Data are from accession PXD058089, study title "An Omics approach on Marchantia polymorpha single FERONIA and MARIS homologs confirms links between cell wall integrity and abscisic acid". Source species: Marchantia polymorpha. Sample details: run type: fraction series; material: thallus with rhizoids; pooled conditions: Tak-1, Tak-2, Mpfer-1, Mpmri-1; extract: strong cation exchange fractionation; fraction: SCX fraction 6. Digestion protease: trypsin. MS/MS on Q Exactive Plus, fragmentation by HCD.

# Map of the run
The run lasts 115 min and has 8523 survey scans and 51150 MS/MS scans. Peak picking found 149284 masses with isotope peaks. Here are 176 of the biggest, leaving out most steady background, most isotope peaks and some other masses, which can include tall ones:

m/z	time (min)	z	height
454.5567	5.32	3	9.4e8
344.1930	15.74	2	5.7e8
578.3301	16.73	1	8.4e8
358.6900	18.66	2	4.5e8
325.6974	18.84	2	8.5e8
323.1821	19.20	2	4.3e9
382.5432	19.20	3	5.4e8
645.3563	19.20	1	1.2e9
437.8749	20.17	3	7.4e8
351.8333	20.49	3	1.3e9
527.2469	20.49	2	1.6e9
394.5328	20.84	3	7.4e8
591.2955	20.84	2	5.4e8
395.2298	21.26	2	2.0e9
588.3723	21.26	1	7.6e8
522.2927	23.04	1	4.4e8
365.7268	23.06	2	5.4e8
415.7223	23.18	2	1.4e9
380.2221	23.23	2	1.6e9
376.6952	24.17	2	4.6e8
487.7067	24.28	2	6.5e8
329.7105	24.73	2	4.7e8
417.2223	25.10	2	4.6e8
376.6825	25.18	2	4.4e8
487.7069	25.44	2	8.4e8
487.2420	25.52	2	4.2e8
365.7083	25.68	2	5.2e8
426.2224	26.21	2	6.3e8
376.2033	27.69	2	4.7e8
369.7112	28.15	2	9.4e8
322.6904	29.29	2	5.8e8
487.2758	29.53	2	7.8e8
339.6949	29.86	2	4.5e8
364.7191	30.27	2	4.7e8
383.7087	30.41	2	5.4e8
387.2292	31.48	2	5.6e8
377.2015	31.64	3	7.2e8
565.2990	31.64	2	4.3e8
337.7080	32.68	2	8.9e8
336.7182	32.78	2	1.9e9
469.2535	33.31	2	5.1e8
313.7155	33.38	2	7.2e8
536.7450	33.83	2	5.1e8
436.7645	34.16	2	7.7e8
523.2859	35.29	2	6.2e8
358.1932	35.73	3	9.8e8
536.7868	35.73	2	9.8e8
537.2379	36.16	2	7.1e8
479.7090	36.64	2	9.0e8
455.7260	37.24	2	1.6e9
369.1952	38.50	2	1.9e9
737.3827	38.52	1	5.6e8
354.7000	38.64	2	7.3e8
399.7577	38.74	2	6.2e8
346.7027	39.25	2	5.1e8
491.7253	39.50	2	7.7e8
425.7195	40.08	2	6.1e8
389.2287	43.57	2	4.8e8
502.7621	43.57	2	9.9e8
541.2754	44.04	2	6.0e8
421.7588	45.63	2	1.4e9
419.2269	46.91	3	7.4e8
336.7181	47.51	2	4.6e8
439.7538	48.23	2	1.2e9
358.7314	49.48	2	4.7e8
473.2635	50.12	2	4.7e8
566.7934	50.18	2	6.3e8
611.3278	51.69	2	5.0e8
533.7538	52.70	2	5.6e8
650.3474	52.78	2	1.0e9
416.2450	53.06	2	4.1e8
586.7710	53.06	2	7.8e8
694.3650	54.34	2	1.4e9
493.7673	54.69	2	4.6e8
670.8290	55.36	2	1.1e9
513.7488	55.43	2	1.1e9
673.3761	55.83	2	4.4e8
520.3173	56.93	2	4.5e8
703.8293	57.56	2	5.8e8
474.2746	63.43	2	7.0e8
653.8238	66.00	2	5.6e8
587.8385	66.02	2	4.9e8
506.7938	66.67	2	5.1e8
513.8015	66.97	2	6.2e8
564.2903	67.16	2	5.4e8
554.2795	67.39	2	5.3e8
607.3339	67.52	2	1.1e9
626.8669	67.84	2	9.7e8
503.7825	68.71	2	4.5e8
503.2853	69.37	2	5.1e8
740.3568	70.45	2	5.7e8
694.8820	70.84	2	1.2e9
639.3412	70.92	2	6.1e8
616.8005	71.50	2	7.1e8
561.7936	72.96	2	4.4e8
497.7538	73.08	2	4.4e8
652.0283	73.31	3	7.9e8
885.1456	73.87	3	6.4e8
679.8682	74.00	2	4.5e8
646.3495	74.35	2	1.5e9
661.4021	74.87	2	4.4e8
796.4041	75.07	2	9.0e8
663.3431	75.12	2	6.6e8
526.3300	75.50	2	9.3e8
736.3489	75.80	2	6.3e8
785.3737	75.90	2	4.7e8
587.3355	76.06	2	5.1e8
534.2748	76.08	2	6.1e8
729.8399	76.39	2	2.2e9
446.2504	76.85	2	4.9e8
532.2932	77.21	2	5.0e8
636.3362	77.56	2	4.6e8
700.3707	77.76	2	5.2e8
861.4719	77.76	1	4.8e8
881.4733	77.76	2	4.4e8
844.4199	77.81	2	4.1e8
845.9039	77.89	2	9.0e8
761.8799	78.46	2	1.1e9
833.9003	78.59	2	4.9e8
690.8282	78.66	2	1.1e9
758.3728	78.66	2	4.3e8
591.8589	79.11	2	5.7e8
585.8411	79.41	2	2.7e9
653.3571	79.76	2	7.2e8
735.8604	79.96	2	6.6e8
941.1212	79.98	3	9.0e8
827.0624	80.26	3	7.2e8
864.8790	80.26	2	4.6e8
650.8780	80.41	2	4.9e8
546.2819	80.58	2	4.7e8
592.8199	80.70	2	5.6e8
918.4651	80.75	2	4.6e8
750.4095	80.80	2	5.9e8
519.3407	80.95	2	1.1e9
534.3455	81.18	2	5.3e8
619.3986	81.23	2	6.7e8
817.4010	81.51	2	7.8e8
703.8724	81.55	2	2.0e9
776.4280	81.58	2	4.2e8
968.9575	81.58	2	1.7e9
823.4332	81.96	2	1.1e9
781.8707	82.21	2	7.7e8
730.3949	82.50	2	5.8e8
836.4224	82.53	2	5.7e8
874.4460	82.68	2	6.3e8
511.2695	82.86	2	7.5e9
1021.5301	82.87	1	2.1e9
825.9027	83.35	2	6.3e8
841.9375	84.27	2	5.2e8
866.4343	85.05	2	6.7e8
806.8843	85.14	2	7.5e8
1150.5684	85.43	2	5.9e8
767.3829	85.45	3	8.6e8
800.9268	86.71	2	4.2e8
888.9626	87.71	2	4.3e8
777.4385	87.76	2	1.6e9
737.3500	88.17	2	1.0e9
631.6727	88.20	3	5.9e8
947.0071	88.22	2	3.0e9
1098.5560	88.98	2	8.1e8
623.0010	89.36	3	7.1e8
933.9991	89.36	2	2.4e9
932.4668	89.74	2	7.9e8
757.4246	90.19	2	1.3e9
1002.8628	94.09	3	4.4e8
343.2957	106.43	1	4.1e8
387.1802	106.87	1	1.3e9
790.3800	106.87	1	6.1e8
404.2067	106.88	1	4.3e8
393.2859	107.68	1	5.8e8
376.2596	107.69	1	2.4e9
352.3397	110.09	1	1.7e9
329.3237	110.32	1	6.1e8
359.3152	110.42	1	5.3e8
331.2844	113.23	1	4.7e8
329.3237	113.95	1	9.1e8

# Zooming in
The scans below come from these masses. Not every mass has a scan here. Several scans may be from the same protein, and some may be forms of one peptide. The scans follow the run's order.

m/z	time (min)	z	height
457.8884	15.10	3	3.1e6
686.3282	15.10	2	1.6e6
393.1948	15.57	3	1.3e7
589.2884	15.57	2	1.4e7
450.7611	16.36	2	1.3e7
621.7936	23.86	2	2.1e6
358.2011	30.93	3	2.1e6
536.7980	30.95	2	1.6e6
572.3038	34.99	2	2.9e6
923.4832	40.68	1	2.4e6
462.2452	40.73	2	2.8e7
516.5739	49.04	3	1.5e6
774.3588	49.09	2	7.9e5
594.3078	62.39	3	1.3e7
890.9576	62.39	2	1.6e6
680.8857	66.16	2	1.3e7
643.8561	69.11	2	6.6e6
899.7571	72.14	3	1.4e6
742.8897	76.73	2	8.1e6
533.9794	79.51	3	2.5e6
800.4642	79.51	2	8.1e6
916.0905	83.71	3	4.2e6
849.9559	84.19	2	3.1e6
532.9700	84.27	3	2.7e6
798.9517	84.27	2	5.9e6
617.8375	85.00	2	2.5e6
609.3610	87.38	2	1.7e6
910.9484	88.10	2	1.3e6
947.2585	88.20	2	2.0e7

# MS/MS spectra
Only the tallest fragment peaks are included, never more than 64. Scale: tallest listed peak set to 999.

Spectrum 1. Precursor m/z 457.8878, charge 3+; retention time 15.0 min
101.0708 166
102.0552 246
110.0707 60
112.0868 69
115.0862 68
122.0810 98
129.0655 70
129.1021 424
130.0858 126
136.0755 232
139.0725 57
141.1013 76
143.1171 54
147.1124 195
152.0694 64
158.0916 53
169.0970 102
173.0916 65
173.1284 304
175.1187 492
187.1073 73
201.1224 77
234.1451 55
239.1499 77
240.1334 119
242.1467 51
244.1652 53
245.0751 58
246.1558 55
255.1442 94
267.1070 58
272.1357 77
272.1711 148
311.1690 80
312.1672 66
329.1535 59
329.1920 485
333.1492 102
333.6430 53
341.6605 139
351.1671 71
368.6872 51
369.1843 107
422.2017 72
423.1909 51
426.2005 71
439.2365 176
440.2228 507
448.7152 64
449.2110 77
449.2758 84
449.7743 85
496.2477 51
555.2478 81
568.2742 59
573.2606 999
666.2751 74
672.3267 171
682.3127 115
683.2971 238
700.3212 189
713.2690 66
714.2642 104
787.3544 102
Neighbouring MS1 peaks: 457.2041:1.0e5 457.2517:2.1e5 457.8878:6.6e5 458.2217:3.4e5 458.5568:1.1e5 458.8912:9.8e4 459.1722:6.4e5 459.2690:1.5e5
Suggested sequence: QKAEQDVDEGPR
Match confidence: 99%
Other contenders: none in contention
Identified fragments: 101.0708 -> a1, 102.0552 -> imm E, 112.0868 -> imm R-17, 158.0916 -> y1-17, 175.1187 -> y1, 239.1499 -> b2-18, 240.1334 -> b2-17, 245.0751 -> int(DE), 255.1442 -> y2-17, 272.1711 -> y2, 311.1690 -> b3-17, 312.1672 -> y3-17, 329.1920 -> y3, 341.6605 -> b6-18^2, 440.2228 -> y4-18, 555.2478 -> y5-18, 568.2742 -> b5-17, 573.2606 -> y5, 672.3267 -> y6, 682.3127 -> b6-18, 683.2971 -> b6-17, 700.3212 -> b6, 787.3544 -> y7

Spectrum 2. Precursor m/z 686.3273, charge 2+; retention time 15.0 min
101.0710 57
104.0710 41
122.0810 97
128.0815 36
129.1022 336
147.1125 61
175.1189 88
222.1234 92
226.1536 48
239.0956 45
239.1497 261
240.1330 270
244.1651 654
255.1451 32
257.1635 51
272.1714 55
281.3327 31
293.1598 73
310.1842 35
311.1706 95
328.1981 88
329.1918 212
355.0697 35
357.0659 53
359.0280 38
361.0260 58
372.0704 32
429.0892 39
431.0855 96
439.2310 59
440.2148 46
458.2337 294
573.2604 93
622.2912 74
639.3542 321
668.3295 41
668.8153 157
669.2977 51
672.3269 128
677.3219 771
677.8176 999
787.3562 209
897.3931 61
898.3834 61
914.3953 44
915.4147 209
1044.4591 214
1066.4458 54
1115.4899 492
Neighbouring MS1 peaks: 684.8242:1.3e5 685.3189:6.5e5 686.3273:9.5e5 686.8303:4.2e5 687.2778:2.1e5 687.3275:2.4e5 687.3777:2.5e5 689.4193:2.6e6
Same neutral mass as scan 1, at another charge and at about the same time. Recurring here: that scan's y1, y2, y3, y5, y6 and y7.
Suggested sequence: QKAEQDVDEGPR
Match confidence: 99%
Other contenders: none in contention
Identified fragments: 101.0710 -> a1, 175.1189 -> y1, 239.1497 -> b2-18, 240.1330 -> b2-17, 255.1451 -> y2-17, 257.1635 -> b2, 272.1714 -> y2, 310.1842 -> b3-18, 311.1706 -> b3-17, 328.1981 -> b3, 329.1918 -> y3, 439.2310 -> b4-18, 440.2148 -> b4-17, 458.2337 -> y4, 573.2604 -> y5, 622.2912 -> y11^2, 672.3269 -> y6, 677.3219 -> prec-18^2, 677.8176 -> prec-17^2, 787.3562 -> y7, 897.3931 -> b8-17, 898.3834 -> y8-17, 915.4147 -> y8, 1044.4591 -> y9, 1115.4899 -> y10

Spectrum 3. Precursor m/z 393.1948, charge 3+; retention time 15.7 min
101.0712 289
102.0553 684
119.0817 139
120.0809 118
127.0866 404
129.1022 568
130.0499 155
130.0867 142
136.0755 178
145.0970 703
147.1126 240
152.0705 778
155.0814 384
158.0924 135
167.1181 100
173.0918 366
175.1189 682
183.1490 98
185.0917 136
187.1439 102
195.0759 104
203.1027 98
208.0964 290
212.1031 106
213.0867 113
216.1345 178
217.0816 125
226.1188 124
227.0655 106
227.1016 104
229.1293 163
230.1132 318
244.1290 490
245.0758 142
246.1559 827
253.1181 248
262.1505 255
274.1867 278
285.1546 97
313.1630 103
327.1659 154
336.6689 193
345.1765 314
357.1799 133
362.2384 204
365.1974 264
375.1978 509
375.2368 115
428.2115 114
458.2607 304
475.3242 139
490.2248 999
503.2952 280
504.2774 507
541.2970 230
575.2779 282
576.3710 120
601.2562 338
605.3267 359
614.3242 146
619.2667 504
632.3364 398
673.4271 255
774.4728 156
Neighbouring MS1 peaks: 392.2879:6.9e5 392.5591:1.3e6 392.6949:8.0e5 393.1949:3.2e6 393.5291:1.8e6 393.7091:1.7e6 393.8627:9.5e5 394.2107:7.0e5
Suggested sequence: KDTLTEDEAR
Match confidence: 99%
Other contenders: none in contention
Identified fragments: 102.0553 -> imm E, 158.0924 -> y1-17, 173.0918 -> b3^2, 175.1189 -> y1, 216.1345 -> a2, 226.1188 -> b2-18, 227.1016 -> b2-17, 229.1293 -> y2-17, 244.1290 -> b2, 246.1559 -> y2, 327.1659 -> b3-18, 345.1765 -> b3, 375.1978 -> y3, 458.2607 -> b4, 490.2248 -> y4, 541.2970 -> b5-18, 601.2562 -> y5-18, 619.2667 -> y5

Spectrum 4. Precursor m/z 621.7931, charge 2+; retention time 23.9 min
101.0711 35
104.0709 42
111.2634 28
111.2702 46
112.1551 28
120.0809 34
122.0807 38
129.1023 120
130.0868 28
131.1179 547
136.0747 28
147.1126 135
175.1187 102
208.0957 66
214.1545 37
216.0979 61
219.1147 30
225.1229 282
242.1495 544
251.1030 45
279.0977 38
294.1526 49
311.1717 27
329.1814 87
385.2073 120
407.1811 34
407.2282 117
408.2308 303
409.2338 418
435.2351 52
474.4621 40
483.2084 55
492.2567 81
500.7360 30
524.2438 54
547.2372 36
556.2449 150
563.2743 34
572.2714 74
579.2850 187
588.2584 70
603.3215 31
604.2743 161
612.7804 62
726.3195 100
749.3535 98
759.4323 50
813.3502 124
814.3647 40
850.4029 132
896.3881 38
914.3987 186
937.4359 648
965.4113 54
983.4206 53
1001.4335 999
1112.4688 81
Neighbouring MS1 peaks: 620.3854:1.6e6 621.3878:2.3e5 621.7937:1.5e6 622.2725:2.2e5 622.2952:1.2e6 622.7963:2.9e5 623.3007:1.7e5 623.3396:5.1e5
Suggested sequence: LQSTSM[Oxidation]SGPYR
Match confidence: 99%
Other contenders: none in contention
Identified fragments: 101.0711 -> imm Q, 136.0747 -> imm Y, 175.1187 -> y1, 214.1545 -> a2, 216.0979 -> int(QS), 225.1229 -> b2-17, 242.1495 -> b2, 311.1717 -> b3-18, 329.1814 -> b3, 407.1811 -> y7^2, 435.2351 -> y3, 492.2567 -> y4, 556.2449 -> y10-18^2, 579.2850 -> y5, 612.7804 -> prec-18^2, 726.3195 -> y6, 749.3535 -> y7-64, 813.3502 -> y7, 850.4029 -> y8-64, 896.3881 -> y8-18, 914.3987 -> y8, 937.4359 -> y9-64, 983.4206 -> y9-18, 1001.4335 -> y9, 1112.4688 -> y10-17

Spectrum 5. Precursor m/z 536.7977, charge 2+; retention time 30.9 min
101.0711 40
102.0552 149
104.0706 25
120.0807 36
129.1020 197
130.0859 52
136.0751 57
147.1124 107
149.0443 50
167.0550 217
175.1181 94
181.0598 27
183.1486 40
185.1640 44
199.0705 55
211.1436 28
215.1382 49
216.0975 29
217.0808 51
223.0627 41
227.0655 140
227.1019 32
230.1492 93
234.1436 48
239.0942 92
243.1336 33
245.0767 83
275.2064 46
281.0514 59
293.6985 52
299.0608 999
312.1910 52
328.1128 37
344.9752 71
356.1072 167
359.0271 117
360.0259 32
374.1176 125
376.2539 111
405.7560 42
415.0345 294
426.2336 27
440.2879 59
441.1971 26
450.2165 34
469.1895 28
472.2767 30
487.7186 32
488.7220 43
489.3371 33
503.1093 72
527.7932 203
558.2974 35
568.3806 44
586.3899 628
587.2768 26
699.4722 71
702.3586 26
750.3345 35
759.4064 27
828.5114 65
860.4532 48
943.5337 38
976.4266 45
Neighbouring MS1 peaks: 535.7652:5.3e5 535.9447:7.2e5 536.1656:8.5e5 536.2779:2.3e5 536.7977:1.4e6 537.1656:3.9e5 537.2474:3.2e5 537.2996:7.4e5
Suggested sequence: EDELPITKK
Match confidence: 99%
Other contenders: none in contention
Identified fragments: 102.0552 -> a1, 129.1020 -> y1-18, 130.0859 -> y1-17, 147.1124 -> y1, 217.0808 -> a2, 227.0655 -> b2-18, 245.0767 -> b2, 275.2064 -> y2, 293.6985 -> y5^2, 312.1910 -> int(PIT), 356.1072 -> b3-18, 374.1176 -> b3, 376.2539 -> y3, 405.7560 -> y7-18^2, 440.2879 -> int(PITK), 469.1895 -> b4-18, 472.2767 -> y8^2, 489.3371 -> y4, 527.7932 -> prec-18^2, 568.3806 -> y5-18, 586.3899 -> y5, 699.4722 -> y6, 828.5114 -> y7, 943.5337 -> y8

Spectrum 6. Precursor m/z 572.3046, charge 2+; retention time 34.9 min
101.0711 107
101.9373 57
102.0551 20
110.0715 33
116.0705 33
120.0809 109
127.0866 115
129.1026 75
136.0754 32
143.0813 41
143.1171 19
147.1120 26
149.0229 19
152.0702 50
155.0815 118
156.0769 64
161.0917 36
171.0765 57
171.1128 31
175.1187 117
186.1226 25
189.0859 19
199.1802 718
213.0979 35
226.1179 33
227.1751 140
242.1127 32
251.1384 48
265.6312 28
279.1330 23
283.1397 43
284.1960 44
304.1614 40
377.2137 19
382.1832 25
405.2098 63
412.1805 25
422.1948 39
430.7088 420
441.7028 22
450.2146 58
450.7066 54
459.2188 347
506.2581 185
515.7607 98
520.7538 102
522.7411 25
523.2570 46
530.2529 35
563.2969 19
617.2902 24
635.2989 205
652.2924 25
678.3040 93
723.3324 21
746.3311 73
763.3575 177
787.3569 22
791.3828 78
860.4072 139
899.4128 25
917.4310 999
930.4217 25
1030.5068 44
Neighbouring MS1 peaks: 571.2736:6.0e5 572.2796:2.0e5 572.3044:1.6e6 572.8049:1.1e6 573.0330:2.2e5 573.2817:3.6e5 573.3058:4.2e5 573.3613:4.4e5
Suggested sequence: LIGPQETTER
Match confidence: 99%
Other contenders: none in contention
Identified fragments: 101.0711 -> imm Q, 102.0551 -> imm E, 127.0866 -> int(GP-28), 143.1171 -> int(IG-28), 155.0815 -> int(GP), 171.1128 -> int(IG), 175.1187 -> y1, 199.1802 -> a2, 226.1179 -> int(PQ), 227.1751 -> b2, 283.1397 -> int(GPQ), 284.1960 -> b3, 304.1614 -> y2, 382.1832 -> y6^2, 405.2098 -> y3, 412.1805 -> int(GPQE), 422.1948 -> y7-17^2, 430.7088 -> y7^2, 450.2146 -> y8-18^2, 450.7066 -> y8-17^2, 459.2188 -> y8^2, 506.2581 -> y4, 515.7607 -> y9^2, 563.2969 -> prec-18^2, 617.2902 -> y5-18, 635.2989 -> y5, 746.3311 -> y6-17, 763.3575 -> y6, 860.4072 -> y7, 899.4128 -> y8-18, 917.4310 -> y8, 1030.5068 -> y9

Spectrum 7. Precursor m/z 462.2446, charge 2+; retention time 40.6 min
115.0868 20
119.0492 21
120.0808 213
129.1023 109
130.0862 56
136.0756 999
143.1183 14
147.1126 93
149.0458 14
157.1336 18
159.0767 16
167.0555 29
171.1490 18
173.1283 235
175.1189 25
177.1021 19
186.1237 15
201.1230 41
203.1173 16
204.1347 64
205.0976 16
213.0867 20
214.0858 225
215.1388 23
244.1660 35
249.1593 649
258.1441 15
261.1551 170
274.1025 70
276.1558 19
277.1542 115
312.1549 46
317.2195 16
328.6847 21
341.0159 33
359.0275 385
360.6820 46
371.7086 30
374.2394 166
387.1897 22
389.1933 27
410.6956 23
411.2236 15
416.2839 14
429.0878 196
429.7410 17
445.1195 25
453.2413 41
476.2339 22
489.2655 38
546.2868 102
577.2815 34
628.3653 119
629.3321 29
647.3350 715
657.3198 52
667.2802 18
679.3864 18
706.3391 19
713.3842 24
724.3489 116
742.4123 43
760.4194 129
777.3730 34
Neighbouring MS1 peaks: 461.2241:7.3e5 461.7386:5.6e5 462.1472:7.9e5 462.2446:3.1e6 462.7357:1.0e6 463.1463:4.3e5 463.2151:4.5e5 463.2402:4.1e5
Suggested sequence: YLTGDLGGK
Match confidence: 99%
Other contenders: none in contention
Identified fragments: 129.1023 -> y1-18, 130.0862 -> y1-17, 136.0756 -> imm Y, 147.1126 -> y1, 159.0767 -> int(TG), 186.1237 -> y2-18, 204.1347 -> y2, 215.1388 -> int(LT), 249.1593 -> a2, 261.1551 -> y3, 274.1025 -> int(TGD), 277.1542 -> b2, 371.7086 -> y8-18^2, 374.2394 -> y4, 387.1897 -> int(LTGD), 453.2413 -> prec-18^2, 489.2655 -> y5, 546.2868 -> y6, 647.3350 -> y7, 742.4123 -> y8-18, 760.4194 -> y8, 777.3730 -> b8

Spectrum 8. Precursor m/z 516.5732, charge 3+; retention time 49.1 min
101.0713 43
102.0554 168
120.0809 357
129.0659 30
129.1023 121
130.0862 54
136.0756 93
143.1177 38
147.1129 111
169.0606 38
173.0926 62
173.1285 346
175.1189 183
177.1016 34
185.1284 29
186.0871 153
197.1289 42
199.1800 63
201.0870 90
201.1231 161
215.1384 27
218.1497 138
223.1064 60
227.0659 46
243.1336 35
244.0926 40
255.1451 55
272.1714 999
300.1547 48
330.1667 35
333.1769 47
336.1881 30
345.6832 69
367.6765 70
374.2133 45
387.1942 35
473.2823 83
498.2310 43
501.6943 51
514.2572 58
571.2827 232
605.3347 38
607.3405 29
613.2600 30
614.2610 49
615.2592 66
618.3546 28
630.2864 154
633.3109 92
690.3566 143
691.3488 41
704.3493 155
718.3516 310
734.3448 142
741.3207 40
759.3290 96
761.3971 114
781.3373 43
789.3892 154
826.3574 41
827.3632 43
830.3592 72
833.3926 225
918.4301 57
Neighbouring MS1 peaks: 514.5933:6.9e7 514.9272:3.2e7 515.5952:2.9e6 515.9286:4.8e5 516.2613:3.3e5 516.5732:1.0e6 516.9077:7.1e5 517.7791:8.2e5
Suggested sequence: DRLEGFAEDQDPR
Match confidence: 99%
Other contenders: none in contention
Identified fragments: 101.0713 -> imm Q, 102.0554 -> imm E, 120.0809 -> imm F, 173.0926 -> int(AE-28), 175.1189 -> y1, 201.0870 -> int(AE), 215.1384 -> int(LE-28), 243.1336 -> int(LE), 244.0926 -> int(DQ), 255.1451 -> y2-17, 272.1714 -> y2, 300.1547 -> int(LEG), 387.1942 -> y3, 498.2310 -> y4-17, 514.2572 -> b4, 571.2827 -> b5, 613.2600 -> y5-17, 630.2864 -> y5, 690.3566 -> a6, 718.3516 -> b6, 741.3207 -> y6-18, 759.3290 -> y6, 761.3971 -> a7, 789.3892 -> b7, 830.3592 -> y7, 918.4301 -> b8

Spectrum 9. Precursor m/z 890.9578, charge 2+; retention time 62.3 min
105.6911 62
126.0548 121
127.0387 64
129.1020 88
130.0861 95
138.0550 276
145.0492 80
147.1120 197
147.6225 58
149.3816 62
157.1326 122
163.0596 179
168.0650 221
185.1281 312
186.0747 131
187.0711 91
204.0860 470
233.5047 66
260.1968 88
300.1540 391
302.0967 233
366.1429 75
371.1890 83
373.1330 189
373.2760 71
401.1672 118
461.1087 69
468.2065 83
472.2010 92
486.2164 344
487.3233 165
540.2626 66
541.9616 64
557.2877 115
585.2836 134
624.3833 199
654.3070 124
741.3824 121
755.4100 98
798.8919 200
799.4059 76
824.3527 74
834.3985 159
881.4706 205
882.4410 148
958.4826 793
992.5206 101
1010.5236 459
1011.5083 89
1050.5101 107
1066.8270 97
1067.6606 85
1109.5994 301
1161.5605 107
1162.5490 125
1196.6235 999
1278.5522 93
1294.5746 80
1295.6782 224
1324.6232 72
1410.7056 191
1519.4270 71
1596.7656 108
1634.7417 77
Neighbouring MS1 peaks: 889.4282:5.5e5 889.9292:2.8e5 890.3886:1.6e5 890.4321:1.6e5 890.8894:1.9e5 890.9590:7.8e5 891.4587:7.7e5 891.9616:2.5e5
Suggested sequence: LADADVSVEEQHNLLK
Match confidence: 99%
Other contenders: none in contention
Identified fragments: 129.1020 -> y1-18, 130.0861 -> y1-17, 147.1120 -> y1, 157.1326 -> a2, 185.1281 -> b2, 187.0711 -> int(AD), 260.1968 -> y2, 300.1540 -> b3, 302.0967 -> int(DAD), 371.1890 -> b4, 373.1330 -> int(ADAD), 373.2760 -> y3, 401.1672 -> int(DADV), 468.2065 -> b5-18, 486.2164 -> b5, 487.3233 -> y4, 557.2877 -> a6, 585.2836 -> b6, 624.3833 -> y5, 654.3070 -> b7-18, 741.3824 -> y13^2, 798.8919 -> y14^2, 834.3985 -> y15^2, 881.4706 -> y7, 882.4410 -> prec-17^2, 992.5206 -> y8-18, 1010.5236 -> y8, 1109.5994 -> y9, 1196.6235 -> y10, 1294.5746 -> b12, 1295.6782 -> y11, 1410.7056 -> y12, 1596.7656 -> y14

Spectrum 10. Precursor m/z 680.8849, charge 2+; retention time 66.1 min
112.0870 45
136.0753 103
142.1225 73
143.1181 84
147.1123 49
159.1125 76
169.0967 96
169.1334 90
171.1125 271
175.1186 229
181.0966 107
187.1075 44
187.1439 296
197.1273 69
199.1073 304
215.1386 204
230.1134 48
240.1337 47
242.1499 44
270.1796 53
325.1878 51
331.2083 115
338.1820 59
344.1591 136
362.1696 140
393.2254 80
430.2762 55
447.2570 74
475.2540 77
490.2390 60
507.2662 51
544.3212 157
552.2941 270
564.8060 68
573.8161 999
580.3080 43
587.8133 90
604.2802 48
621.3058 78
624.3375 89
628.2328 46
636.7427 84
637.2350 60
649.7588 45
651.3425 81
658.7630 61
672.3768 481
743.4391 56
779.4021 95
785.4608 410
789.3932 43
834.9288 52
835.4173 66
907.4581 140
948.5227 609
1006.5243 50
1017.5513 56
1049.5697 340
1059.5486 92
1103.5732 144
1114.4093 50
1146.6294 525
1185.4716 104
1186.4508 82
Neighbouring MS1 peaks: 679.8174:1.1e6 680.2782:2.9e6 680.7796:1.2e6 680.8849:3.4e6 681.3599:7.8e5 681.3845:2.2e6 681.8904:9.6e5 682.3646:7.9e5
Suggested sequence: ITPTYIQNVGVR
Match confidence: 99%
Other contenders: none in contention
Identified fragments: 112.0870 -> imm R-17, 136.0753 -> imm Y, 171.1125 -> int(TP-28), 175.1186 -> y1, 181.0966 -> int(TP-18), 187.1439 -> a2, 197.1273 -> b2-18, 199.1073 -> int(TP), 215.1386 -> b2, 242.1499 -> int(IQ), 331.2083 -> y3, 344.1591 -> int(PTY-18), 362.1696 -> int(PTY), 430.2762 -> y4, 475.2540 -> int(PTYI), 544.3212 -> y5, 564.8060 -> y10-18^2, 573.8161 -> y10^2, 624.3375 -> y11^2, 672.3768 -> y6, 785.4608 -> y7, 948.5227 -> y8, 1049.5697 -> y9, 1146.6294 -> y10

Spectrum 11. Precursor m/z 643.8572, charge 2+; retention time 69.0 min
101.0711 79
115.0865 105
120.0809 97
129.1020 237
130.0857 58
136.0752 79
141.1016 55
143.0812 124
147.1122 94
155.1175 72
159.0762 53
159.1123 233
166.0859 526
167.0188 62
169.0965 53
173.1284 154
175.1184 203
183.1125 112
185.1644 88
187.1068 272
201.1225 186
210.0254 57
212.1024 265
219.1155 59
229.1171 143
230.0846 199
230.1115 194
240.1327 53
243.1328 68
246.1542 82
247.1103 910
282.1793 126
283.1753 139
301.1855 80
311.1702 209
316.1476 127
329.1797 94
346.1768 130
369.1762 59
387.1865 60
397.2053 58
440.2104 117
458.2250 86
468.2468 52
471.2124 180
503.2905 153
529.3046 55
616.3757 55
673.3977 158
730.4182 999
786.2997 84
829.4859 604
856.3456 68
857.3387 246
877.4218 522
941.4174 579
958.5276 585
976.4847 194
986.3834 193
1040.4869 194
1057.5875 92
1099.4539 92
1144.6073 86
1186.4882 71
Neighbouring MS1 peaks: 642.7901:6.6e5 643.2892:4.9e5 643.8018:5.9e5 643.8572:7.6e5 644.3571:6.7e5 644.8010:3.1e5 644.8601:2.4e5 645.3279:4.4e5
Suggested sequence: GTVADIGWRRR
Match confidence: 30%
Other contenders: GTAVDIGWRRR (20%)
Identified fragments under the best match: 159.0762 -> b2, 175.1184 -> y1, 240.1327 -> b3-18, 301.1855 -> a4, 311.1702 -> b4-18, 329.1797 -> b4, 387.1865 -> int(TVAD), 673.3977 -> y4, 730.4182 -> y5, 958.5276 -> y7

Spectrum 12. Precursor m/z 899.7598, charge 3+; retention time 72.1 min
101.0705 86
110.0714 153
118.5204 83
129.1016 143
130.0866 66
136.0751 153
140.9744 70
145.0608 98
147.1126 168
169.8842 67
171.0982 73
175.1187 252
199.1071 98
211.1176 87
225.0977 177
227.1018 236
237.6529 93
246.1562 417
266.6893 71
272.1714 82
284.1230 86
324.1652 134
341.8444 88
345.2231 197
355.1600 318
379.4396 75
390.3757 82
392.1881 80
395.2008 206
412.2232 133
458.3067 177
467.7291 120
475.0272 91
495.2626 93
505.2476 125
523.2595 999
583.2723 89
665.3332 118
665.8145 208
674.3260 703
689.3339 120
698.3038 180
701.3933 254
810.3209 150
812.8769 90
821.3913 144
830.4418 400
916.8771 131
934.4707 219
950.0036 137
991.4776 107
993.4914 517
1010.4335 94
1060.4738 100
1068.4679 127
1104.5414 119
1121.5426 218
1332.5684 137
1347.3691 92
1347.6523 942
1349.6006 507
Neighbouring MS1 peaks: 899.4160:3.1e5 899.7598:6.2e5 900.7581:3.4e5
Suggested sequence: HSVAQPSNLGNDEPEQYENELVAR as its M+1 isotope
Match confidence: 99%
Other contenders: none in contention
Identified fragments: 101.0705 -> imm Q, 110.0714 -> imm H, 136.0751 -> imm Y, 175.1187 -> y1, 199.1071 -> int(EP-28), 225.0977 -> b2, 227.1018 -> int(EP), 246.1562 -> y2, 324.1652 -> b3, 345.2231 -> y3, 355.1600 -> int(PEQ), 395.2008 -> b4, 458.3067 -> y4, 495.2626 -> a5, 505.2476 -> b5-18, 523.2595 -> b5, 665.3332 -> y11-18^2, 665.8145 -> y11-17^2, 674.3260 -> y11^2, 689.3339 -> b7-18, 701.3933 -> y6, 821.3913 -> b8, 830.4418 -> y7, 934.4707 -> b9, 991.4776 -> b10, 993.4914 -> y8, 1104.5414 -> y9-17, 1121.5426 -> y9, 1332.5684 -> b13-17, 1347.6523 -> y11, 1349.6006 -> b13

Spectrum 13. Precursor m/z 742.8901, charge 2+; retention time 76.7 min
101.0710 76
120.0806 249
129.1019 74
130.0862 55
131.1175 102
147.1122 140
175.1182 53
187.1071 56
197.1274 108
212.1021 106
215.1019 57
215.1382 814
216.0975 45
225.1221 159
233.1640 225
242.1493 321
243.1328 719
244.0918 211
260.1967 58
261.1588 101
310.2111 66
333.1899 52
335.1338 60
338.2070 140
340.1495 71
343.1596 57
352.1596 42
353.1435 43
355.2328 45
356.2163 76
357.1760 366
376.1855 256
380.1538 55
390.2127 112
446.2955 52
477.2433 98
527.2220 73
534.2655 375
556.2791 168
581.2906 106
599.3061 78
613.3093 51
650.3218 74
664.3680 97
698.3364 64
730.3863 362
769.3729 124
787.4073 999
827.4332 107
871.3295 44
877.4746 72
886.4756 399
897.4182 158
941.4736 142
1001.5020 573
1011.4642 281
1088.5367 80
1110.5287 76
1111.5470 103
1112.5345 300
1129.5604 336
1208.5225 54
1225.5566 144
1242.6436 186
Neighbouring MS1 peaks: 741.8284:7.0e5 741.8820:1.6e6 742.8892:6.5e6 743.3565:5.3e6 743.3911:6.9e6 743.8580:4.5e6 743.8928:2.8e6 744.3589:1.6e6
Suggested sequence: EIIQDVGPVGSGWK
Match confidence: 99%
Other contenders: none in contention
Identified fragments: 101.0710 -> imm Q, 129.1019 -> y1-18, 130.0862 -> y1-17, 147.1122 -> y1, 187.1071 -> int(DV-28), 197.1274 -> int(PV), 215.1019 -> int(DV), 215.1382 -> a2, 216.0975 -> int(QD-28), 225.1221 -> b2-18, 242.1493 -> int(IQ), 243.1328 -> b2, 244.0918 -> int(QD), 333.1899 -> y2, 338.2070 -> b3-18, 343.1596 -> int(QDV), 355.2328 -> int(IIQ), 356.2163 -> b3, 357.1760 -> int(IQD), 390.2127 -> y3, 477.2433 -> y4, 534.2655 -> y5, 556.2791 -> y11-18^2, 581.2906 -> b5-18, 599.3061 -> b5, 613.3093 -> y12-17^2, 730.3863 -> y7, 787.4073 -> y8, 886.4756 -> y9, 1001.5020 -> y10, 1111.5470 -> y11-18, 1112.5345 -> y11-17, 1129.5604 -> y11, 1242.6436 -> y12
Probable co-eluting peptide: FLDVNGAAC[Carbamidomethyl]YVTR, 2+, precursor 743.36. Ions: 175.1182 -> y1, 261.1588 -> b2, 376.1855 -> b3, 897.4182 -> y8, 1011.4642 -> y9, 1110.5287 -> y10, 1225.5566 -> y11

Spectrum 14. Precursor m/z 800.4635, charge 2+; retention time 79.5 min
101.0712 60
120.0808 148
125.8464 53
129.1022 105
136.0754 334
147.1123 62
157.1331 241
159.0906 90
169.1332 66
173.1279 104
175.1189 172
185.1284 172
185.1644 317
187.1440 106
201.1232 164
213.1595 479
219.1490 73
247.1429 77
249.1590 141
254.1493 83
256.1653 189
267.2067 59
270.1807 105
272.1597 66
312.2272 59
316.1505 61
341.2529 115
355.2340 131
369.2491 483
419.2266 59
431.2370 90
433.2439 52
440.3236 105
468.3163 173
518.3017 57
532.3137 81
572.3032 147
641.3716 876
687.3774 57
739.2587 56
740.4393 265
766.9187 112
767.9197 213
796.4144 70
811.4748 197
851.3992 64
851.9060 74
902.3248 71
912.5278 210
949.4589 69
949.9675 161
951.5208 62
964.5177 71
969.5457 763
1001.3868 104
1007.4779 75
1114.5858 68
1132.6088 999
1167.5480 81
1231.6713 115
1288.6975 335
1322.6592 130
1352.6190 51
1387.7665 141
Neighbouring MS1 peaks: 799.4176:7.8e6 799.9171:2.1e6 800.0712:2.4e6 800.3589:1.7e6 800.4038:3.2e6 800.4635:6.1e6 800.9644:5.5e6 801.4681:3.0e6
Suggested sequence: IVVGVYGTAVPIGAQR
Match confidence: 99%
Other contenders: none in contention
Identified fragments: 101.0712 -> imm Q, 136.0754 -> imm Y, 175.1189 -> y1, 185.1644 -> a2, 213.1595 -> b2, 254.1493 -> int(TAV-18), 256.1653 -> int(VVG), 272.1597 -> int(TAV), 312.2272 -> b3, 341.2529 -> a4, 355.2340 -> int(VVGV), 369.2491 -> b4, 419.2266 -> int(VGVY), 431.2370 -> y4, 440.3236 -> a5, 468.3163 -> b5, 641.3716 -> y6, 740.4393 -> y7, 811.4748 -> y8, 912.5278 -> y9, 969.5457 -> y10, 1132.6088 -> y11, 1231.6713 -> y12, 1288.6975 -> y13, 1387.7665 -> y14

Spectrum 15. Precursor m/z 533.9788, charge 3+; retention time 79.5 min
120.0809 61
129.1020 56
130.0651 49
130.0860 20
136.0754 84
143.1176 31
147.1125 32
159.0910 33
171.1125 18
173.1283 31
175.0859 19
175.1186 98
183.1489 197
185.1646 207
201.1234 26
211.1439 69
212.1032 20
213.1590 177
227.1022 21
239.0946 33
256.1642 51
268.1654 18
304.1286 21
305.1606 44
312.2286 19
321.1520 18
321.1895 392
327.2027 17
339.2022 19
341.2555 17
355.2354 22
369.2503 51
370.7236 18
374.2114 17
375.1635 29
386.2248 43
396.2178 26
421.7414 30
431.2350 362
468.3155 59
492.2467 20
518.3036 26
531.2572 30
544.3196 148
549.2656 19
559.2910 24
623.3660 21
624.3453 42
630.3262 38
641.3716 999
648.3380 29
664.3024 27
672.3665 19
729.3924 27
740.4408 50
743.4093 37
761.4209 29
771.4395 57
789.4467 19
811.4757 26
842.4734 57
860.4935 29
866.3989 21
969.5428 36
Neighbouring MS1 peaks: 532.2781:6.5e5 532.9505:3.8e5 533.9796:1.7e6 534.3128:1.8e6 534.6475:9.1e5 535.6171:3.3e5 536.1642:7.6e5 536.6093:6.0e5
Same neutral mass as scan 14, at another charge and at about the same time. The peaks in common include that scan's b4, b5, y1, y4, y6, y7, y8 and y10.
Suggested sequence: IVVGVYGTAVPIGAQR
Match confidence: 99%
Other contenders: none in contention
Identified fragments: 136.0754 -> imm Y, 143.1176 -> int(AV-28), 171.1125 -> int(AV), 175.1186 -> y1, 183.1489 -> int(PI-28), 185.1646 -> a2, 211.1439 -> int(PI), 213.1590 -> b2, 256.1642 -> int(VVG), 268.1654 -> int(AVP), 312.2286 -> b3, 321.1895 -> y6^2, 339.2022 -> int(PIGA), 341.2555 -> a4, 355.2354 -> int(VVGV), 369.2503 -> b4, 370.7236 -> y7^2, 374.2114 -> y3, 431.2350 -> y4, 468.3155 -> b5, 544.3196 -> y5, 624.3453 -> y6-17, 641.3716 -> y6, 740.4408 -> y7, 771.4395 -> b8-18, 789.4467 -> b8, 811.4757 -> y8, 842.4734 -> b9-18, 860.4935 -> b9, 969.5428 -> y10

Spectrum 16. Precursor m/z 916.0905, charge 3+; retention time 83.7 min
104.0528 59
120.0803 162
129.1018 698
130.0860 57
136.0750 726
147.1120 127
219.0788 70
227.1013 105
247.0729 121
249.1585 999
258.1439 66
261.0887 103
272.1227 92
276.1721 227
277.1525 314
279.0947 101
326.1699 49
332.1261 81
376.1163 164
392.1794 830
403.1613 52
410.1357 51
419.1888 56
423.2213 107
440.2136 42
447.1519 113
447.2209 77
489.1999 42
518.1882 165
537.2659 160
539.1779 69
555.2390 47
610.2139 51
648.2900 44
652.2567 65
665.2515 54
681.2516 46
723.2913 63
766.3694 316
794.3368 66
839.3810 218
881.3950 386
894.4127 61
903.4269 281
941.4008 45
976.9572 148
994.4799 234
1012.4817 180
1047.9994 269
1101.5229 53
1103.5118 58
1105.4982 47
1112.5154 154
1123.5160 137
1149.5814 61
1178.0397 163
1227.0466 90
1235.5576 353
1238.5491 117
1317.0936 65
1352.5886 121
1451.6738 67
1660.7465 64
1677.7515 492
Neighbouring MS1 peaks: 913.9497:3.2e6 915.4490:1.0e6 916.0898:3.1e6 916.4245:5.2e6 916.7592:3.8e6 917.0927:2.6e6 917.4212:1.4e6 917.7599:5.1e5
Suggested sequence: LYDMEAAFKPEVNDELDTQNFEK
Match confidence: 99%
Other contenders: none in contention
Identified fragments: 104.0528 -> imm M, 120.0803 -> imm F, 129.1018 -> y1-18, 130.0860 -> y1-17, 136.0750 -> imm Y, 147.1120 -> y1, 219.0788 -> int(DM-28), 227.1013 -> int(PE), 247.0729 -> int(DM), 249.1585 -> a2, 258.1439 -> y2-18, 261.0887 -> int(ME), 272.1227 -> int(EAA), 277.1525 -> b2, 279.0947 -> int(YD), 326.1699 -> int(PEV), 332.1261 -> int(MEA), 376.1163 -> int(DME), 392.1794 -> b3, 403.1613 -> int(MEAA), 410.1357 -> int(YDM), 419.1888 -> int(EAAF), 423.2213 -> y3, 440.2136 -> int(PEVN), 447.1519 -> int(DMEA), 537.2659 -> y4, 539.1779 -> int(YDME), 555.2390 -> int(PEVND), 648.2900 -> b11^2, 652.2567 -> b5, 723.2913 -> b6, 766.3694 -> y6, 794.3368 -> b7, 839.3810 -> y14^2, 881.3950 -> y7, 894.4127 -> y15-18^2, 903.4269 -> y15^2, 941.4008 -> b8, 976.9572 -> y16^2, 994.4799 -> y8, 1012.4817 -> y17^2, 1047.9994 -> y18^2, 1103.5118 -> y19-18^2, 1105.4982 -> b19^2, 1112.5154 -> y19^2, 1123.5160 -> y9, 1178.0397 -> y20^2, 1227.0466 -> b21-18^2, 1235.5576 -> y21^2, 1238.5491 -> y10, 1317.0936 -> y22^2, 1352.5886 -> y11, 1451.6738 -> y12, 1660.7465 -> y14-17, 1677.7515 -> y14

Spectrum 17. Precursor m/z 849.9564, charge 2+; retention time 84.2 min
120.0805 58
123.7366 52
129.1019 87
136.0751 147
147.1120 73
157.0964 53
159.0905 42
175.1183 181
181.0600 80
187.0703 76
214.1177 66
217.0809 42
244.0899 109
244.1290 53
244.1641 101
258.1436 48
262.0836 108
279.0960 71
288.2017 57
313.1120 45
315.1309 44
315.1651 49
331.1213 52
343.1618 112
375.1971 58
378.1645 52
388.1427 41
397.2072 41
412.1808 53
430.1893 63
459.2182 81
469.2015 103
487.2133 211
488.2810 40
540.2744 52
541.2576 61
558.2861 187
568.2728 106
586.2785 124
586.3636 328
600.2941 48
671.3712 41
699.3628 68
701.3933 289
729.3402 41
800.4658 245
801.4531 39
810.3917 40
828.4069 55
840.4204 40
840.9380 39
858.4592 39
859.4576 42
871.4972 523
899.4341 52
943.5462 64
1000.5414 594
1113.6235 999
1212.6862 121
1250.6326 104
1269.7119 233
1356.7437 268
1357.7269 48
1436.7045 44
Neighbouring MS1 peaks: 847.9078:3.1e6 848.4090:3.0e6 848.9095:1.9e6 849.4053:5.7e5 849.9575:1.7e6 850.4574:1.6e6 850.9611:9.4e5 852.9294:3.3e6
Suggested sequence: VGGESGVLEAVDGQILR
Match confidence: 99%
Other contenders: none in contention
Identified fragments: 129.1019 -> a2, 157.0964 -> b2, 175.1183 -> y1, 187.0703 -> int(GE), 214.1177 -> b3, 217.0809 -> int(ES), 244.0899 -> int(GGE), 244.1290 -> int(SGV), 288.2017 -> y2, 315.1651 -> a4, 331.1213 -> int(GGES), 343.1618 -> b4, 412.1808 -> b5-18, 430.1893 -> b5, 459.2182 -> a6, 469.2015 -> b6-18, 487.2133 -> b6, 558.2861 -> a7, 568.2728 -> b7-18, 586.2785 -> b7, 586.3636 -> y5, 671.3712 -> a8, 699.3628 -> b8, 701.3933 -> y6, 800.4658 -> y7, 810.3917 -> b9-18, 828.4069 -> b9, 840.9380 -> prec-18^2, 871.4972 -> y8, 899.4341 -> b10, 1000.5414 -> y9, 1113.6235 -> y10, 1212.6862 -> y11, 1269.7119 -> y12, 1356.7437 -> y13

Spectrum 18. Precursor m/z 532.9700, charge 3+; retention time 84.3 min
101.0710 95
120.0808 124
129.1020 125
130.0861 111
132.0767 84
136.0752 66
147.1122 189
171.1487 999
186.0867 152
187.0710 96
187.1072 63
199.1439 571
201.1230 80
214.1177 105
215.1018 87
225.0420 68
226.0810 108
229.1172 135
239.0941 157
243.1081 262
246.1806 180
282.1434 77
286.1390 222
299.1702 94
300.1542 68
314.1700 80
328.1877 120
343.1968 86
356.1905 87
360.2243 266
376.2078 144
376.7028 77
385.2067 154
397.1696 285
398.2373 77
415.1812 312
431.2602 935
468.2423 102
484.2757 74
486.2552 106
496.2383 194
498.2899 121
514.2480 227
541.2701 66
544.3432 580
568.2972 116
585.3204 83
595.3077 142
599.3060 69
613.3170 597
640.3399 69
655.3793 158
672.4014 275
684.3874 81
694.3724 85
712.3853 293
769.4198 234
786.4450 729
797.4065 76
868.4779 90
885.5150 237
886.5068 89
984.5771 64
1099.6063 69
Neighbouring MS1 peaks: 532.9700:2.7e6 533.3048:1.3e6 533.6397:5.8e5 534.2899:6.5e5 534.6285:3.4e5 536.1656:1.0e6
Suggested sequence: VVEGLDVVNQIANVK
Match confidence: 99%
Other contenders: none in contention
Identified fragments: 101.0710 -> imm Q, 129.1020 -> y1-18, 130.0861 -> y1-17, 147.1122 -> y1, 171.1487 -> a2, 186.0867 -> int(AN), 187.0710 -> int(EG), 187.1072 -> int(DV-28), 199.1439 -> b2, 201.1230 -> int(VE-28), 214.1177 -> int(VN), 215.1018 -> int(DV), 229.1172 -> int(VE), 243.1081 -> int(NQ), 246.1806 -> y2, 282.1434 -> int(EGL-18), 286.1390 -> int(VEG), 299.1702 -> int(IAN), 300.1542 -> int(EGL), 314.1700 -> int(DVV), 328.1877 -> b3, 343.1968 -> y3-17, 356.1905 -> int(NQI), 360.2243 -> y3, 385.2067 -> b4, 398.2373 -> int(IANV), 415.1812 -> int(EGLD), 431.2602 -> y4, 484.2757 -> y9-17^2, 498.2899 -> b5, 544.3432 -> y5, 585.3204 -> a6, 595.3077 -> b6-18, 613.3170 -> b6, 655.3793 -> y6-17, 672.4014 -> y6, 684.3874 -> a7, 694.3724 -> b7-18, 712.3853 -> b7, 769.4198 -> y7-17, 786.4450 -> y7, 868.4779 -> y8-17, 885.5150 -> y8, 984.5771 -> y9, 1099.6063 -> y10

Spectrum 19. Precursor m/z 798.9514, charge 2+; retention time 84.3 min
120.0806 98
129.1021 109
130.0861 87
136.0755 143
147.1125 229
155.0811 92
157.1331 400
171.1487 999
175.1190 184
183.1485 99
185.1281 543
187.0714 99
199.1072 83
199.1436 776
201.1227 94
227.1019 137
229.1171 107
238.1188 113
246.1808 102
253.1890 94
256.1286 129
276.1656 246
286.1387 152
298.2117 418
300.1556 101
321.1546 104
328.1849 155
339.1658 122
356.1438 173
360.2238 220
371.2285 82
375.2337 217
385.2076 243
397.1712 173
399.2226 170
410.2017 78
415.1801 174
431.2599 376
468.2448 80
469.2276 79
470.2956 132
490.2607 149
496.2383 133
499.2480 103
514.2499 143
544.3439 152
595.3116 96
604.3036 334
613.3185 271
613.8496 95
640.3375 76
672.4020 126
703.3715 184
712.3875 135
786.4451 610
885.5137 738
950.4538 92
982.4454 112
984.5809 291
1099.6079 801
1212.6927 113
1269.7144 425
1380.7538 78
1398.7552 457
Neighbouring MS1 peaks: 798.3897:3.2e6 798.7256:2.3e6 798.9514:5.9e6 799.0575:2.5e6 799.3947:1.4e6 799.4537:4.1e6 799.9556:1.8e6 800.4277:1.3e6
Same neutral mass as scan 18, in a different charge state and at about the same time. Shared peaks include that scan's y3, y4, y5, y6, y7, y8, y9 and y10.
Suggested sequence: VVEGLDVVNQIANVK
Match confidence: 99%
Other contenders: none in contention
Identified fragments: 129.1021 -> y1-18, 130.0861 -> y1-17, 147.1125 -> y1, 157.1331 -> int(IA-28), 171.1487 -> a2, 185.1281 -> int(IA), 187.0714 -> int(EG), 199.1436 -> b2, 201.1227 -> int(VE-28), 229.1171 -> int(VE), 246.1808 -> y2, 286.1387 -> int(VEG), 300.1556 -> int(EGL), 328.1849 -> b3, 360.2238 -> y3, 385.2076 -> b4, 399.2226 -> int(VEGL), 415.1801 -> int(EGLD), 431.2599 -> y4, 544.3439 -> y5, 595.3116 -> b6-18, 613.3185 -> b6, 672.4020 -> y6, 712.3875 -> b7, 786.4451 -> y7, 885.5137 -> y8, 984.5809 -> y9, 1099.6079 -> y10, 1212.6927 -> y11, 1269.7144 -> y12, 1380.7538 -> y13-18, 1398.7552 -> y13

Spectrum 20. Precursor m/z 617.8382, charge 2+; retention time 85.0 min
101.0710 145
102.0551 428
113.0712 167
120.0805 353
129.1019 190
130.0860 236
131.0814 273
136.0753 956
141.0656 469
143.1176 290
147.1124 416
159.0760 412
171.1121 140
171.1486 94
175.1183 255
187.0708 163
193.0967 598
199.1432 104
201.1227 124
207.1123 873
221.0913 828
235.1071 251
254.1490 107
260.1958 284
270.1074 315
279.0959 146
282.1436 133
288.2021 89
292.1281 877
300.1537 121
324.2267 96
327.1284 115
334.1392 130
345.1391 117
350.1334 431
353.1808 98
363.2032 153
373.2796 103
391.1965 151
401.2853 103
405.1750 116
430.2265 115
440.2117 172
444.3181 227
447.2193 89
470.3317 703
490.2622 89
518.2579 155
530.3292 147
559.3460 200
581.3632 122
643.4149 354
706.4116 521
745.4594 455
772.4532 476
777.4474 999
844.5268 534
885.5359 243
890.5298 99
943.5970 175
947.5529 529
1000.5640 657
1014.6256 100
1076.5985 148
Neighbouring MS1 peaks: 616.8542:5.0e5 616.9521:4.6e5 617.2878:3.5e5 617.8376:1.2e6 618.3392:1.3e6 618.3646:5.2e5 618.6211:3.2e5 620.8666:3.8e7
Suggested sequence: GTEGLAFDALLK
Match confidence: 99%
Other contenders: none in contention
Identified fragments: 102.0551 -> imm E, 120.0805 -> imm F, 129.1019 -> y1-18, 130.0860 -> y1-17, 131.0814 -> a2, 141.0656 -> b2-18, 147.1124 -> y1, 159.0760 -> b2, 260.1958 -> y2, 270.1074 -> b3-18, 282.1436 -> int(EGL-18), 300.1537 -> int(EGL), 327.1284 -> b4-18, 334.1392 -> int(AFD), 345.1391 -> b4, 373.2796 -> y3, 405.1750 -> int(AFDA), 440.2117 -> b5-18, 444.3181 -> y4, 447.2193 -> int(LAFD), 559.3460 -> y5, 706.4116 -> y6, 777.4474 -> y7, 890.5298 -> y8, 947.5529 -> y9, 1076.5985 -> y10

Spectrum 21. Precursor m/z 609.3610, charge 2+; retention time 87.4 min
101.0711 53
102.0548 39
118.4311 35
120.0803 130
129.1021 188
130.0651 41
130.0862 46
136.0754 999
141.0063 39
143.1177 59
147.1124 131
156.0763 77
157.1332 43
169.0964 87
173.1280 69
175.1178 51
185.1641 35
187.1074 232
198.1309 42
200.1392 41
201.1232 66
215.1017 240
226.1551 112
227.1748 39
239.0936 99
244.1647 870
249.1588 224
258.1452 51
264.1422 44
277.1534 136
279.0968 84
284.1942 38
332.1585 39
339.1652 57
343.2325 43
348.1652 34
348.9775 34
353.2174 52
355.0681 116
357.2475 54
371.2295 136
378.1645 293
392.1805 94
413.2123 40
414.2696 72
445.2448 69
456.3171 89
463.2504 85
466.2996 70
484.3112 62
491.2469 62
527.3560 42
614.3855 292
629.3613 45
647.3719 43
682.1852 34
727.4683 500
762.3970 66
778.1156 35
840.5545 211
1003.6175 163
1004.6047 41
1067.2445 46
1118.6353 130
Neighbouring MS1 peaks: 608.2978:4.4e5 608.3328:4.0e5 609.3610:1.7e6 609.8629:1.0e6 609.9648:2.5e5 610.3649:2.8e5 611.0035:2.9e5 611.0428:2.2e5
Suggested sequence: VDYLLSLGIPK
Match confidence: 99%
Other contenders: none in contention
Identified fragments: 129.1021 -> y1-18, 130.0862 -> y1-17, 136.0754 -> imm Y, 147.1124 -> y1, 173.1280 -> int(LS-28), 187.1074 -> a2, 201.1232 -> int(LS), 215.1017 -> b2, 226.1551 -> y2-18, 227.1748 -> int(LL), 244.1647 -> y2, 249.1588 -> int(YL-28), 258.1452 -> int(SLG), 277.1534 -> int(YL), 279.0968 -> int(DY), 284.1942 -> int(LGI), 357.2475 -> y3, 371.2295 -> int(LSLG), 378.1645 -> b3, 392.1805 -> int(DYL), 414.2696 -> y4, 463.2504 -> a4, 491.2469 -> b4, 527.3560 -> y5, 614.3855 -> y6, 727.4683 -> y7, 840.5545 -> y8, 1003.6175 -> y9, 1118.6353 -> y10

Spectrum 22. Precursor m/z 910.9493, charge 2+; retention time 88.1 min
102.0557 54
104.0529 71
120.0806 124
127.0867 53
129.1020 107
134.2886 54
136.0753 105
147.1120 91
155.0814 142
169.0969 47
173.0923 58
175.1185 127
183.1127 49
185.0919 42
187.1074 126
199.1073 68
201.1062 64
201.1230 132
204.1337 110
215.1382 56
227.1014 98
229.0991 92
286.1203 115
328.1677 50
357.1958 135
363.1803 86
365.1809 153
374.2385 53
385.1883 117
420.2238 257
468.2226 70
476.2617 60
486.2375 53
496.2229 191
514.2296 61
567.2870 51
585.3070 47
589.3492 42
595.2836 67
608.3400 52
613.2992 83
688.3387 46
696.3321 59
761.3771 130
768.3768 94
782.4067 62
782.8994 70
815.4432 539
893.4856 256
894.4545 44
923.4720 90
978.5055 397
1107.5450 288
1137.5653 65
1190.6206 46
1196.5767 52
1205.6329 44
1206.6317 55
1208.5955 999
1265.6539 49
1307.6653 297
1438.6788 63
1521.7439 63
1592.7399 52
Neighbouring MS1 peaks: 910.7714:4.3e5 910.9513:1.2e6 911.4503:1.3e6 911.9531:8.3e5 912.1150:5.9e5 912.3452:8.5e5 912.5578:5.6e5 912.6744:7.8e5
Suggested sequence: EVGPMVTEYPEILGMR
Match confidence: 99%
Other contenders: none in contention
Identified fragments: 102.0557 -> a1, 104.0529 -> imm M, 127.0867 -> int(GP-28), 136.0753 -> imm Y, 155.0814 -> int(GP), 175.1185 -> y1, 199.1073 -> int(PE-28), 201.1062 -> int(PM-28), 201.1230 -> a2, 227.1014 -> int(PE), 229.0991 -> int(PM), 286.1203 -> int(GPM), 328.1677 -> int(PMV), 363.1803 -> y3, 365.1809 -> b4-18, 385.1883 -> int(VGPM), 476.2617 -> y4, 486.2375 -> a5, 496.2229 -> b5-18, 514.2296 -> b5, 585.3070 -> a6, 589.3492 -> y5, 595.2836 -> b6-18, 613.2992 -> b6, 696.3321 -> b7-18, 768.3768 -> y13^2, 815.4432 -> y7, 978.5055 -> y8, 1107.5450 -> y9, 1208.5955 -> y10, 1307.6653 -> y11

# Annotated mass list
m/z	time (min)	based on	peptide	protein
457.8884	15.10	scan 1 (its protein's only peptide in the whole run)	QKAEQDVDEGPR	Thioredoxin domain-containing protein (A0A2R6WLE3) (rests on one peptide)
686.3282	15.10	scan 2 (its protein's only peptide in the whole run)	QKAEQDVDEGPR	Thioredoxin domain-containing protein (A0A2R6WLE3) (rests on one peptide)
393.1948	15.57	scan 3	KDTLTEDEAR	non-specific serine/threonine protein kinase (A0A176W5Q7)
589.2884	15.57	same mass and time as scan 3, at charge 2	KDTLTEDEAR	non-specific serine/threonine protein kinase (A0A176W5Q7)
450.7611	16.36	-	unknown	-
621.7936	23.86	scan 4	LQSTSM[Oxidation]SGPYR	non-specific serine/threonine protein kinase (A0A176W5Q7)
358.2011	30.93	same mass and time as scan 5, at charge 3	EDELPITKK	PPIase cyclophilin-type domain-containing protein (A0AAF6BSZ6)
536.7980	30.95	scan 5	EDELPITKK	PPIase cyclophilin-type domain-containing protein (A0AAF6BSZ6)
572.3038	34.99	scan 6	LIGPQETTER	Uncharacterized protein (A0A176WEP4)
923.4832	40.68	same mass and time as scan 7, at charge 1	YLTGDLGGK	Isopropylmalate dehydrogenase-like domain-containing protein (A0A176WKP7)
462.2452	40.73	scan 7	YLTGDLGGK	Isopropylmalate dehydrogenase-like domain-containing protein (A0A176WKP7)
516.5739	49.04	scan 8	DRLEGFAEDQDPR	Uncharacterized protein (A0A176WEP4)
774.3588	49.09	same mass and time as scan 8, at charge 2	DRLEGFAEDQDPR	Uncharacterized protein (A0A176WEP4)
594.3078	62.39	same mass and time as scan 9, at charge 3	LADADVSVEEQHNLLK	non-specific serine/threonine protein kinase (A0A176W5Q7)
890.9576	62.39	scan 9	LADADVSVEEQHNLLK	non-specific serine/threonine protein kinase (A0A176W5Q7)
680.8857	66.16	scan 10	ITPTYIQNVGVR	PPIase cyclophilin-type domain-containing protein (A0AAF6BSZ6)
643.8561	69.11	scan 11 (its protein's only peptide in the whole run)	GTVADIGWRRR (only a guess)	Reverse transcriptase domain-containing protein (A0A176VYH3), if the peptide is right (rests on one peptide)
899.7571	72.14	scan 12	HSVAQPSNLGNDEPEQYENELVAR as its M+1 isotope	Transcription termination factor MTERF4, chloroplastic (A0A176WQW9)
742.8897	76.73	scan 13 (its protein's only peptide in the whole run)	EIIQDVGPVGSGWK	Aldehyde dehydrogenase domain-containing protein (A0AAF6BPG2) (rests on one peptide)
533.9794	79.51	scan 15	IVVGVYGTAVPIGAQR	PPIase cyclophilin-type domain-containing protein (A0AAF6BSZ6)
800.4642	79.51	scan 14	IVVGVYGTAVPIGAQR	PPIase cyclophilin-type domain-containing protein (A0AAF6BSZ6)
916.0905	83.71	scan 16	LYDMEAAFKPEVNDELDTQNFEK	non-specific serine/threonine protein kinase (A0A176W5Q7)
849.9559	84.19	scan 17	VGGESGVLEAVDGQILR	Uncharacterized protein (A0A176WEP4)
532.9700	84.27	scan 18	VVEGLDVVNQIANVK	PPIase cyclophilin-type domain-containing protein (A0AAF6BSZ6)
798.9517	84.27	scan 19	VVEGLDVVNQIANVK	PPIase cyclophilin-type domain-containing protein (A0AAF6BSZ6)
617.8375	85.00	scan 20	GTEGLAFDALLK	Uncharacterized protein (A0A176WEP4)
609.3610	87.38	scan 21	VDYLLSLGIPK	Transcription termination factor MTERF4, chloroplastic (A0A176WQW9)
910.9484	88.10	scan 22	EVGPMVTEYPEILGMR	Transcription termination factor MTERF4, chloroplastic (A0A176WQW9)
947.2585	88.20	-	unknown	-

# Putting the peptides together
- Scans 3, 4, 9 and 16: 4 peptides of non-specific serine/threonine protein kinase (AXG93_2490s1550, A0A176W5Q7). These scans cover residues 84-99, 213-222, 298-308 and 433-455 of its 605 residues.
- Scans 5, 10, 14, 15, 18 and 19: 4 peptides of PPIase cyclophilin-type domain-containing protein (Mp_6g17300, A0AAF6BSZ6). These scans cover residues 93-101, 116-131, 152-163 and 266-280 of its 326 residues.
- Scans 6, 8, 17 and 20: 4 peptides of Uncharacterized protein (AXG93_2294s1120, A0A176WEP4). These scans cover residues 256-272, 313-324, 411-423 and 749-758 of its 1007 residues.
- Scans 12, 21 and 22: 3 peptides of Transcription termination factor MTERF4, chloroplastic (AXG93_2782s1120, A0A176WQW9). These scans cover residues 139-162, 311-326 and 335-345 of its 583 residues.